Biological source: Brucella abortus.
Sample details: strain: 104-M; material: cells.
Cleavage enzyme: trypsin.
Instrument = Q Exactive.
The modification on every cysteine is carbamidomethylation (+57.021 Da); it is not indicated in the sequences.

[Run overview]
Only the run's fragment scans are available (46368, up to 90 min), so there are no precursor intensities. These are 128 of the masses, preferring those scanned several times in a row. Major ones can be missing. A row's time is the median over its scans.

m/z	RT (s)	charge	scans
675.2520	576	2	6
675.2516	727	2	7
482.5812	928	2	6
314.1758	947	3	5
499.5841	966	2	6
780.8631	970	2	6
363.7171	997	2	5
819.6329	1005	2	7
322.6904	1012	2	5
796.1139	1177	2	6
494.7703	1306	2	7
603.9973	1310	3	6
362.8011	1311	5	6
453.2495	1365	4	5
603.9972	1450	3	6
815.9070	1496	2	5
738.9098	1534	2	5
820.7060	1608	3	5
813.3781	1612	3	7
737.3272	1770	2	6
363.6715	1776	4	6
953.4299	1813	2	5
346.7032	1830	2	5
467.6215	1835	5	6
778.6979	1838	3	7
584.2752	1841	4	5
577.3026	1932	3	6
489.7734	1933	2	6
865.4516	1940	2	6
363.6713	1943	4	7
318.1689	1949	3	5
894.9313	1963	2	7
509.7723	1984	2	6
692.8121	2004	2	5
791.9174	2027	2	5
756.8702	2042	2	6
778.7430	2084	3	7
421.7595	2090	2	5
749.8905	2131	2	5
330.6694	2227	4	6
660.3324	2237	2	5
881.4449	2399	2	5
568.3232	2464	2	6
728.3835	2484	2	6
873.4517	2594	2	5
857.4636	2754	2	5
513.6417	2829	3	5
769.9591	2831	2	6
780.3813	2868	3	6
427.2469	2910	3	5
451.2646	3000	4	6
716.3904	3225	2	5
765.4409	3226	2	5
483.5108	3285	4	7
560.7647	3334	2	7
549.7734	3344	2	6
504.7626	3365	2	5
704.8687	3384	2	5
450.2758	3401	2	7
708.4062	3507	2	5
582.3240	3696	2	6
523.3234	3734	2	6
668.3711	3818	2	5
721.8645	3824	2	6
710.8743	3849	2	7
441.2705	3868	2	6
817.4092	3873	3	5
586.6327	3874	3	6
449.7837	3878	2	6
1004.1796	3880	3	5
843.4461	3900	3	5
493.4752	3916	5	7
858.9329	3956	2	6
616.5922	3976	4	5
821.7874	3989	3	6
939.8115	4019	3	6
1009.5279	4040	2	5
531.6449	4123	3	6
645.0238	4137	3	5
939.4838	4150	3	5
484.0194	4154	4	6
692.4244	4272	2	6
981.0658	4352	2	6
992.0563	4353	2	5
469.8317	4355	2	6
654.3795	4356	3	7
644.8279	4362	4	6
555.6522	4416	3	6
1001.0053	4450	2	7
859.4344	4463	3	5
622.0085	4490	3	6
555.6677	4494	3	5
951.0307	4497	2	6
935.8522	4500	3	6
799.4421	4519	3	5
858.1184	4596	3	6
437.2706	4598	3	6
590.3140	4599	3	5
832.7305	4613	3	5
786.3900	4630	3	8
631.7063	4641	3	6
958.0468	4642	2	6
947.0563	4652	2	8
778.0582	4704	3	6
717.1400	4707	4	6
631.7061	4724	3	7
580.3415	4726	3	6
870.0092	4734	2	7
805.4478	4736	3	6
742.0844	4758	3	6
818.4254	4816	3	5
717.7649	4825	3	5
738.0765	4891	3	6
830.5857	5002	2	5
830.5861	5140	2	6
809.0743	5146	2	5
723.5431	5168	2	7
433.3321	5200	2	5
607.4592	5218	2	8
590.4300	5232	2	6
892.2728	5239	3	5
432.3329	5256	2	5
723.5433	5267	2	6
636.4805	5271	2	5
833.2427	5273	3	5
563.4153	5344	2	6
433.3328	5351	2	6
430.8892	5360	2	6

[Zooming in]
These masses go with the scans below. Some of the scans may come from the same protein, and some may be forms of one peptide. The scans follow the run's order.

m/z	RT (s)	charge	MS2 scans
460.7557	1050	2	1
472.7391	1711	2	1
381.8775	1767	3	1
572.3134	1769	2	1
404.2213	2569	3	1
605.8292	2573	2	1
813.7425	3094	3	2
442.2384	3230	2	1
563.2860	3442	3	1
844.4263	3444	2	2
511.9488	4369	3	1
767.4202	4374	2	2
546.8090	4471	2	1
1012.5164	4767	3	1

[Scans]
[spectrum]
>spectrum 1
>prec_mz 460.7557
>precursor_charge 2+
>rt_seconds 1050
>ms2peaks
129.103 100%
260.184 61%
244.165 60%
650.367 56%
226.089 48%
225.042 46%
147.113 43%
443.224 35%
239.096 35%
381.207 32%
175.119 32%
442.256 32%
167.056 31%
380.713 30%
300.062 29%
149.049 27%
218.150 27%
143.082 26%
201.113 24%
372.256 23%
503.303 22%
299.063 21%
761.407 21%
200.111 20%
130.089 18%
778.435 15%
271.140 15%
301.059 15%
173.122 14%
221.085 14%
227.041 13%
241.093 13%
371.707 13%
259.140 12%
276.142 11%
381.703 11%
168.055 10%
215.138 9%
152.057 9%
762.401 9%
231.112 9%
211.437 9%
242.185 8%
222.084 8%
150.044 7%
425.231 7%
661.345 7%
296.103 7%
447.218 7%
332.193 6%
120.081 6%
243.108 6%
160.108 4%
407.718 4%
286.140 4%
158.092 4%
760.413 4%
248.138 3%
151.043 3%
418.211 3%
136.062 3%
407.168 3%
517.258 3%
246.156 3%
Matches: {"AAQFMKPK": 0.99}
Assigned peaks:
129.10 y1-H2O
244.17 y2
650.37 y5
147.11 y1
381.21 y6-NH3 2+
143.08 b2
372.26 y3
503.30 y4
761.41 y6-NH3
778.44 y6
271.14 b3
425.23 y7 2+
120.08 immonium F
418.21 b4

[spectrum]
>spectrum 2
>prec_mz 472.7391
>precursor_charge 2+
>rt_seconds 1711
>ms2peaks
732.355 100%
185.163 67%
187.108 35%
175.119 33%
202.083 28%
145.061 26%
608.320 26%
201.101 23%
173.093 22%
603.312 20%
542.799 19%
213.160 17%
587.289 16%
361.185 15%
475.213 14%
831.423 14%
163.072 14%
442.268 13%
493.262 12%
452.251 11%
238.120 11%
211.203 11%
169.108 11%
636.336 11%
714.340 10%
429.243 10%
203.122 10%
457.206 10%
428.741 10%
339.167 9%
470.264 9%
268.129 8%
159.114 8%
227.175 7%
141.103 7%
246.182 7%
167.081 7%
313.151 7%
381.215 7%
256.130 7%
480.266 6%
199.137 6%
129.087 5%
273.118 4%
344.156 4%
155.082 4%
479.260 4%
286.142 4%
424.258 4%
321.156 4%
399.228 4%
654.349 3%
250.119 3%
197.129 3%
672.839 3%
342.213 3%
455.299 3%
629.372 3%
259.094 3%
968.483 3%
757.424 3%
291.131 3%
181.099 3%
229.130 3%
Matches: {"APTSLPSAGGS": 0.90}
Assigned peaks:
202.08 y3-H2O
145.06 y2-H2O
475.21 y6
163.07 y2
442.27 a5
452.25 b5-H2O
636.34 b7-H2O
457.21 y6-H2O
339.17 b4-H2O
470.26 b5
141.10 a2
273.12 y4-H2O
654.35 b7
291.13 y4

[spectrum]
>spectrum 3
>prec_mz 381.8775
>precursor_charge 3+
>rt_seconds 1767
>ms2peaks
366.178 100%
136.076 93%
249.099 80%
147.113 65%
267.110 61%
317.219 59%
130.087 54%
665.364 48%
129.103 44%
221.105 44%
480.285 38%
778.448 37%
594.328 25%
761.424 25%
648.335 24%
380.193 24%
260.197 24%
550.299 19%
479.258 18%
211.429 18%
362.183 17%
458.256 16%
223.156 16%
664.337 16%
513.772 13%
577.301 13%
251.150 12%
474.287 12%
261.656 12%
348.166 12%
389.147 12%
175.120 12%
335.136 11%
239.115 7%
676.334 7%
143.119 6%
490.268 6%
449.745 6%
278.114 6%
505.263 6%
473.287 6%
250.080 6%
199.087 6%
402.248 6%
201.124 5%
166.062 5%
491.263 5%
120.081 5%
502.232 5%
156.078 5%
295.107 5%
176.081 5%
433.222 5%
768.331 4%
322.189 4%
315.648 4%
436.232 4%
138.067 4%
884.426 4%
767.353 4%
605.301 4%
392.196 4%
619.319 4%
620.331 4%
Matches: {"VEHIANYGLK": 0.99}
Assigned peaks:
366.18 b3
136.08 immonium Y
249.10 internal-EH-H2O
147.11 y1
267.11 internal-EH
317.22 y3
130.09 y1-NH3
665.36 y6
129.10 y1-H2O
480.29 y4
778.45 y7
594.33 y5
761.42 y7-NH3
648.34 y6-NH3
380.19 internal-EHI
260.20 y2
550.30 b5
479.26 b4
362.18 internal-EHI-H2O
458.26 y8 2+
223.16 internal-HI-CO
664.34 b6
513.77 y9-H2O 2+
577.30 y5-NH3
251.15 internal-HI
348.17 b3-H2O
335.14 internal-NYG
239.12 internal-EH-CO
449.75 y8-NH3 2+
278.11 internal-NY
201.12 a2
322.19 internal-HIA
436.23 internal-HIAN
884.43 b8

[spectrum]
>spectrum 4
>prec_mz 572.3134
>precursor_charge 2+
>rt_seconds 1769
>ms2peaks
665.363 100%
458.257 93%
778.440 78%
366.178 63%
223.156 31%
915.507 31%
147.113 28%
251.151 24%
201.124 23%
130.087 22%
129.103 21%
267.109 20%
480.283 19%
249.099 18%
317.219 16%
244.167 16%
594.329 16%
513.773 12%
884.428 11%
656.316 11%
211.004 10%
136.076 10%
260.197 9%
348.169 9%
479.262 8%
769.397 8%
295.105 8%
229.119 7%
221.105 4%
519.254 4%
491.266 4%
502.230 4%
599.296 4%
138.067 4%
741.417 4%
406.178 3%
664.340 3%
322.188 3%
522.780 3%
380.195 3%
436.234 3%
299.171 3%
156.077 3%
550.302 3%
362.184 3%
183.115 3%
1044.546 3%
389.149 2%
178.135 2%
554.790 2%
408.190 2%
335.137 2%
Same neutral mass as scan 3, in a different charge state and at about the same time. Recurring here: scan 3's b8, y1, y2, y3, y4, y5, y6 and y8 2+.
Matches: {"VEHIANYGLK": 0.99}
Assigned peaks:
665.36 y6
458.26 y8 2+
366.18 b3
223.16 internal-HI-CO
915.51 y8
147.11 y1
251.15 internal-HI
201.12 a2
130.09 y1-NH3
129.10 y1-H2O
267.11 internal-EH
480.28 y4
249.10 internal-EH-H2O
317.22 y3
594.33 y5
513.77 y9-H2O 2+
884.43 b8
136.08 immonium Y
260.20 y2
348.17 b3-H2O
479.26 b4
229.12 b2
664.34 b6
322.19 internal-HIA
522.78 y9 2+
380.20 internal-EHI
436.23 internal-HIAN
299.17 internal-IAN
550.30 b5
362.18 internal-EHI-H2O
1044.55 y9
335.14 internal-NYG

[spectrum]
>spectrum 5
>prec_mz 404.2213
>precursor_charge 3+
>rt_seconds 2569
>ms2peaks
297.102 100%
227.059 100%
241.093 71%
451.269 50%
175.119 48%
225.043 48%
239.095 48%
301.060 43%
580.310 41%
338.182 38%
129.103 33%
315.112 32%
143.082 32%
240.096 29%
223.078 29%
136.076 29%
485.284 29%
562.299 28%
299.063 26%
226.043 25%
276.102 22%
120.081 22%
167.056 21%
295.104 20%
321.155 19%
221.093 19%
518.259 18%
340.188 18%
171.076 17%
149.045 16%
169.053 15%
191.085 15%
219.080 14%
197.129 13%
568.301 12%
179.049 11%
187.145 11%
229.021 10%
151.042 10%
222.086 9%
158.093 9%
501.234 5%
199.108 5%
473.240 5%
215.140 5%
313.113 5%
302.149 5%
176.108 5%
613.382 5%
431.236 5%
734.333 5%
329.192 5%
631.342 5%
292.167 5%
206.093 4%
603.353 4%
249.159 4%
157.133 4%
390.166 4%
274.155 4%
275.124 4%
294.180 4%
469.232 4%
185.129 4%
Matches: {"KYPELEIYR": 0.99}
Assigned peaks:
451.27 y3
175.12 y1
580.31 y4
338.18 y2
136.08 immonium Y
562.30 y4-H2O
321.16 y2-NH3
518.26 b4
340.19 internal-PEL
158.09 y1-NH3
501.23 b4-NH3
631.34 b5
292.17 b2
603.35 a5
390.17 internal-YPE
274.16 b2-H2O
469.23 internal-PELE

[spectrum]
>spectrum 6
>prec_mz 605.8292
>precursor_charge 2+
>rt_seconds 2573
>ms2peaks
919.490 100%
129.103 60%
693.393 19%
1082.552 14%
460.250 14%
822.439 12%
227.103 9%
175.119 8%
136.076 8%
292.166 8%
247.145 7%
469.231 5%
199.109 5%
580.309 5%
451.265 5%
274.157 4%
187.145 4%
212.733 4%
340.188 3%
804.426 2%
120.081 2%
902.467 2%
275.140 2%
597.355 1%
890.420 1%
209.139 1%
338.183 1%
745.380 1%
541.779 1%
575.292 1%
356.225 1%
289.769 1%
Same neutral mass as scan 5, in a different charge state and at about the same time. Shared peaks include scan 5's b2, y1, y2, y3 and y4.
Matches: {"KYPELEIYR": 0.99}
Assigned peaks:
919.49 y7
693.39 y5
1082.55 y8
460.25 y7 2+
822.44 y6
227.10 internal-PE
175.12 y1
136.08 immonium Y
292.17 b2
469.23 internal-PELE
199.11 internal-PE-CO
580.31 y4
451.27 y3
274.16 b2-H2O
340.19 internal-PEL
804.43 y6-H2O
902.47 y7-NH3
275.14 b2-NH3
338.18 y2
745.38 internal-PELEIY
541.78 y8 2+

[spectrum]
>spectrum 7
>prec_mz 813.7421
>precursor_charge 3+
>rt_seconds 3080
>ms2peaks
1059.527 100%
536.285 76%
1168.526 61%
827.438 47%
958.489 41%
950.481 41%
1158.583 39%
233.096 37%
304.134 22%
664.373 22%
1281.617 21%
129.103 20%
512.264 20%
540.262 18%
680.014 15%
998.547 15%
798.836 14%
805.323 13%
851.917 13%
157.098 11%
Matches: {"TMAVHPTATEELVTMYKPTYR": 0.99}
Assigned peaks:
1059.53 y8
536.29 y4
1168.53 b11
827.44 y6
958.49 y7
950.48 y16 2+
1158.58 y9
233.10 b2
304.13 b3
664.37 y5
1281.62 b12
512.26 a5
540.26 b5

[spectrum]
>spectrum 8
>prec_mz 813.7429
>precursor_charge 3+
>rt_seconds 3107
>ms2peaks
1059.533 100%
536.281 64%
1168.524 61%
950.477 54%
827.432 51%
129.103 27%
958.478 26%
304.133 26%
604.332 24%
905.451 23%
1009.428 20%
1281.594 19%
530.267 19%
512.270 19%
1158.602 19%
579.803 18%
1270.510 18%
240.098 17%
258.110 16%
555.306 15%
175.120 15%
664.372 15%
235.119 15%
Same precursor as scan 7 and at about the same time. Shared peaks include scan 7's b12, y4, y5, y6, y7, y8, y9 and y16 2+.
Matches: {"TMAVHPTATEELVTMYKPTYR": 0.99}
Assigned peaks:
1059.53 y8
536.28 y4
1168.52 b11
950.48 y16 2+
827.43 y6
958.48 y7
304.13 b3
1281.59 b12
530.27 y8 2+
1158.60 y9
579.80 y9 2+
175.12 y1
664.37 y5
235.12 internal-HP

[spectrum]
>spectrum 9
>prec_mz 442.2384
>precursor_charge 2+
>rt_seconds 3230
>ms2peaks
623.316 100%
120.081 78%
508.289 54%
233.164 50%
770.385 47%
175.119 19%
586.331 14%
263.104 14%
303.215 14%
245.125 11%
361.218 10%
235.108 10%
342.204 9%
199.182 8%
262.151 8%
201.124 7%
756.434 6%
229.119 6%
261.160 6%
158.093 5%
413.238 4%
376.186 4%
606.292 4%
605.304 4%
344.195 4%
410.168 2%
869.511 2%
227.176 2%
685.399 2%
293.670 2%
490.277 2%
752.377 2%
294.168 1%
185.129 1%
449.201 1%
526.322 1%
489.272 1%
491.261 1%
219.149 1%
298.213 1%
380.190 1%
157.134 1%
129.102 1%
Matches: {"LFDFVSR": 0.99}
Assigned peaks:
623.32 y5
120.08 immonium F
508.29 y4
233.16 a2
770.39 y6
175.12 y1
263.10 internal-FD
245.13 y2-NH3
361.22 y3
235.11 internal-FD-CO
262.15 y2
261.16 b2
158.09 y1-NH3
376.19 b3
606.29 y5-NH3
605.30 y5-H2O
344.20 y3-NH3
410.17 internal-FDF
490.28 y4-H2O
752.38 y6-H2O
449.20 internal-DFVS
491.26 y4-NH3

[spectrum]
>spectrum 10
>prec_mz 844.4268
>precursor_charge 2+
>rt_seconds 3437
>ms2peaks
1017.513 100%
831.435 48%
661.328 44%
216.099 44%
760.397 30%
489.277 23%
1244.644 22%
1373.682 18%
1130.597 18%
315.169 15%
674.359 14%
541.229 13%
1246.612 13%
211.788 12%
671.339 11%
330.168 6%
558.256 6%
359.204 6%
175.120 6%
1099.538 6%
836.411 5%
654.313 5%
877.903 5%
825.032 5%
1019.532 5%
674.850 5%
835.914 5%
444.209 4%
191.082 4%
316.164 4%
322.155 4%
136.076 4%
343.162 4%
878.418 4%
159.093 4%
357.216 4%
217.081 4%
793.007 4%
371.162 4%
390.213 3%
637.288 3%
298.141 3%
Matches: {"TNVENIWAVGDVTNR": 0.99}
Assigned peaks:
1017.51 y9
831.44 y8
661.33 y6
216.10 b2
760.40 y7
489.28 y4
1244.64 y11
1373.68 y12
1130.60 y10
315.17 b3
541.23 b5-NH3
671.34 b6
558.26 b5
175.12 y1
836.41 prec-NH3 2+ 13C
654.31 b6-NH3
835.91 prec-NH3 2+
444.21 b4
343.16 internal-NVE
159.09 immonium W
390.21 y3
298.14 b3-NH3

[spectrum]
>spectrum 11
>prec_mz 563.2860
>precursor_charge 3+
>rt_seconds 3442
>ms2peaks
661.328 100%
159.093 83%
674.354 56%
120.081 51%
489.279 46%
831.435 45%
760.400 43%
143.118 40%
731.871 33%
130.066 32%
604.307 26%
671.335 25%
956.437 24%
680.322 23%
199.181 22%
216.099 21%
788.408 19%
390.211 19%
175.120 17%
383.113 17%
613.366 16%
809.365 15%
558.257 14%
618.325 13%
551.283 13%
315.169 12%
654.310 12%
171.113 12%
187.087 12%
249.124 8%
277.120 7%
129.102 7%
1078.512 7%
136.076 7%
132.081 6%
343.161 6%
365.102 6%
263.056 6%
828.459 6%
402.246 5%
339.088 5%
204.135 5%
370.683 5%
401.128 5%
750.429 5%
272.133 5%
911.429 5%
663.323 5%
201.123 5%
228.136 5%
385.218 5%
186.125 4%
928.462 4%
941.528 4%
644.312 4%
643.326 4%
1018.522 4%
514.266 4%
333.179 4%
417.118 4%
The same neutral mass as scan 10, in a different charge state and at about the same time. Shared peaks include that scan's b5, b6, y1, y3, y4, y6, y7 and y8.
Matches: {"TNVENIWAVGDVTNR": 0.99}
Assigned peaks:
661.33 y6
159.09 immonium W
489.28 y4
831.44 y8
760.40 y7
143.12 internal-AV-CO
604.31 y5
671.34 b6
216.10 b2
390.21 y3
175.12 y1
558.26 b5
315.17 b3
654.31 b6-NH3
171.11 internal-AV
343.16 internal-NVE
272.13 y2-NH3
911.43 b8-NH3
201.12 internal-VT
228.14 internal-NI
928.46 b8

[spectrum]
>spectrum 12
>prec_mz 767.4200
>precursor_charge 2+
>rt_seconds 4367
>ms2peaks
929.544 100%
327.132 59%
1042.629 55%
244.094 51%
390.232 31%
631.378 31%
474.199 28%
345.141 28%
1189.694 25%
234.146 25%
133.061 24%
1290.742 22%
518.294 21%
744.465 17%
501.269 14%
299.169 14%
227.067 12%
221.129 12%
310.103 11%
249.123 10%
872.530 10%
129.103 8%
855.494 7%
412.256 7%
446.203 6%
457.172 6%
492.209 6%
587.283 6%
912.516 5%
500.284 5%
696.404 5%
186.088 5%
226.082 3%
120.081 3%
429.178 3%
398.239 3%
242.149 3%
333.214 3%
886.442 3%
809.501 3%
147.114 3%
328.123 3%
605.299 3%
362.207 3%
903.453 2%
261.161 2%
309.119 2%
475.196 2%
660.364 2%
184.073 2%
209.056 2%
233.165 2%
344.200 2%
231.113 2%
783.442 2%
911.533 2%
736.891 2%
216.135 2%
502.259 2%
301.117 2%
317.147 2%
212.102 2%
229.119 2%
Matches: {"DQTFLGQIIQGVSK": 0.99}
Assigned peaks:
929.54 y9
327.13 b3-H2O
1042.63 y10
244.09 b2
390.23 y4
631.38 y6
474.20 b4-H2O
345.14 b3
1189.69 y11
234.15 y2
1290.74 y12
518.29 y5
744.47 y7
501.27 y5-NH3
227.07 b2-NH3
221.13 internal-TF-CO
249.12 internal-TF
872.53 y8
129.10 y1-H2O
855.49 y8-NH3
412.26 internal-LGQI
492.21 b4
587.28 b5-H2O
912.52 y9-NH3
500.28 y5-H2O
186.09 internal-GQ
226.08 b2-H2O
120.08 immonium F
398.24 internal-IQGV
242.15 internal-QI
333.21 y3
886.44 b8-NH3
147.11 y1
605.30 b5
362.21 internal-TFL
903.45 b8
261.16 internal-FL
233.17 internal-FL-CO
344.20 internal-TFL-H2O
231.11 internal-TF-H2O
911.53 y9-H2O
216.14 y2-H2O
317.15 a3

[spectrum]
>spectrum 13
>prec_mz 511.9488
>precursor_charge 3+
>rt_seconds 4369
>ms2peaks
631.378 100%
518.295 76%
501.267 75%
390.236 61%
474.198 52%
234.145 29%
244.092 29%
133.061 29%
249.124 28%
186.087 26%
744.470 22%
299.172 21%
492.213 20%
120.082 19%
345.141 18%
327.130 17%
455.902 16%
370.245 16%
The same neutral mass as scan 12, in a different charge state and at about the same time. Recurring here: scan 12's b2, b3, b4, y2, y4, y5, y6 and y7.
Matches: {"DQTFLGQIIQGVSK": 0.99}
Assigned peaks:
631.38 y6
518.30 y5
501.27 y5-NH3
390.24 y4
474.20 b4-H2O
234.15 y2
244.09 b2
249.12 internal-TF
186.09 internal-GQ
744.47 y7
299.17 internal-LGQ
492.21 b4
120.08 immonium F
345.14 b3
327.13 b3-H2O

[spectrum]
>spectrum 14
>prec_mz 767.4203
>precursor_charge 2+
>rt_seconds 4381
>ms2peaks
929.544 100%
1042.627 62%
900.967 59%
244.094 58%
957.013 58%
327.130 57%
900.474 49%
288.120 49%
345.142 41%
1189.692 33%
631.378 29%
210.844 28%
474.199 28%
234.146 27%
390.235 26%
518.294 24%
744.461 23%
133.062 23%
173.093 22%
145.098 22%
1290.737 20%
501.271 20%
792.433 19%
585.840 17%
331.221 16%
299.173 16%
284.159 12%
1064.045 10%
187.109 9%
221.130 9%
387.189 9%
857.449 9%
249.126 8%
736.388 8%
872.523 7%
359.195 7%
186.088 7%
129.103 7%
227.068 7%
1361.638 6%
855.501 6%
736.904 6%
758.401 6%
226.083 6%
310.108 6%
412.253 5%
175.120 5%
The same precursor as scan 12 and at about the same time. Recurring here: that scan's y5, y6, y7, y8, y9, y10, y11 and y12.
Matches: {"DQTFLGQIIQGVSK": 0.99}
Assigned peaks:
929.54 y9
1042.63 y10
244.09 b2
327.13 b3-H2O
345.14 b3
1189.69 y11
631.38 y6
474.20 b4-H2O
234.15 y2
390.24 y4
518.29 y5
744.46 y7
1290.74 y12
501.27 y5-NH3
299.17 internal-LGQ
187.11 internal-VS
221.13 internal-TF-CO
249.13 internal-TF
872.52 y8
186.09 internal-GQ
129.10 y1-H2O
227.07 b2-NH3
855.50 y8-NH3
226.08 b2-H2O
412.25 internal-LGQI

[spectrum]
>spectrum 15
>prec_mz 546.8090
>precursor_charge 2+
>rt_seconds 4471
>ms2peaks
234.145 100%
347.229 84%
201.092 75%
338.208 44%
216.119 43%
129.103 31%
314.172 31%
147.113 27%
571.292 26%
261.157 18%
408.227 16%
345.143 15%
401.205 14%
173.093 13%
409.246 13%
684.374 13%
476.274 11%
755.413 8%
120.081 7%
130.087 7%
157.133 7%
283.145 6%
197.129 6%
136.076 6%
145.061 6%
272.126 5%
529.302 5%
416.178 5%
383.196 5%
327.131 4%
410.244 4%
Matches: {"[Gln->pyro-Glu]-QILAIYFNK": 0.99}
Assigned peaks:
338.21 b3
129.10 y1-H2O
147.11 y1
571.29 y4
261.16 y2
408.23 y3
409.25 b4
684.37 y5
755.41 y6
120.08 immonium F
130.09 y1-NH3
197.13 a2
136.08 immonium Y

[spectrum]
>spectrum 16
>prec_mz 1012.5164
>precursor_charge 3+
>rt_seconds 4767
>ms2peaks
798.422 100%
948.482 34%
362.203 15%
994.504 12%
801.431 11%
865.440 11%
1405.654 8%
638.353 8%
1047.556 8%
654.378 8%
Matches: {"EQVLLALGTPSTTATFDNEVFYYISQK": 0.60}
Assigned peaks:
948.48 y7
362.20 y3
1405.65 y11
638.35 y5
1047.56 y8
654.38 b6

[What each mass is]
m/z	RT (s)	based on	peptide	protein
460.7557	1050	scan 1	AAQFMKPK	Outer membrane protein assembly factor BamE domain-containing protein (Q57DX8)
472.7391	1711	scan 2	APTSLPSAGGS	Outer membrane protein assembly factor BamE domain-containing protein (Q57DX8)
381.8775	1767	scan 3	VEHIANYGLK	Outer membrane protein assembly factor BamE domain-containing protein (Q57DX8)
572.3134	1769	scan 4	VEHIANYGLK	Outer membrane protein assembly factor BamE domain-containing protein (Q57DX8)
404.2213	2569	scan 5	KYPELEIYR	gor
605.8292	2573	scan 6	KYPELEIYR	gor
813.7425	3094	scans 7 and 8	TMAVHPTATEELVTMYKPTYR	gor
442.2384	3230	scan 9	LFDFVSR	Outer membrane protein assembly factor BamE domain-containing protein (Q57DX8)
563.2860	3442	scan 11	TNVENIWAVGDVTNR	gor
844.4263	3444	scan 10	TNVENIWAVGDVTNR	gor
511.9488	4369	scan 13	DQTFLGQIIQGVSK	Outer membrane protein assembly factor BamE domain-containing protein (Q57DX8)
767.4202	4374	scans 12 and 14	DQTFLGQIIQGVSK	Outer membrane protein assembly factor BamE domain-containing protein (Q57DX8)
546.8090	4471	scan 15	[Gln->pyro-Glu]-QILAIYFNK	Outer membrane protein assembly factor BamE domain-containing protein (Q57DX8)
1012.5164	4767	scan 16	EQVLLALGTPSTTATFDNEVFYYISQK (uncertain)	Outer membrane protein assembly factor BamE domain-containing protein (Q57DX8), if the peptide is right

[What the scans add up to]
- Scans 1, 2, 3, 4, 9, 12, 13, 14 and 15: 6 peptides of Outer membrane protein assembly factor BamE domain-containing protein (BruAb1_0788, Q57DX8). These scans cover residues 97-104, 109-117, 121-130, 134-140 and 148-172 of its 172 residues. Scan 16 may belong here too.
- Scans 5, 6, 7, 8, 10 and 11: 3 peptides of Glutathione reductase (gor, Q57DB7). These scans cover residues 296-310, 364-372 and 435-455 of its 464 residues.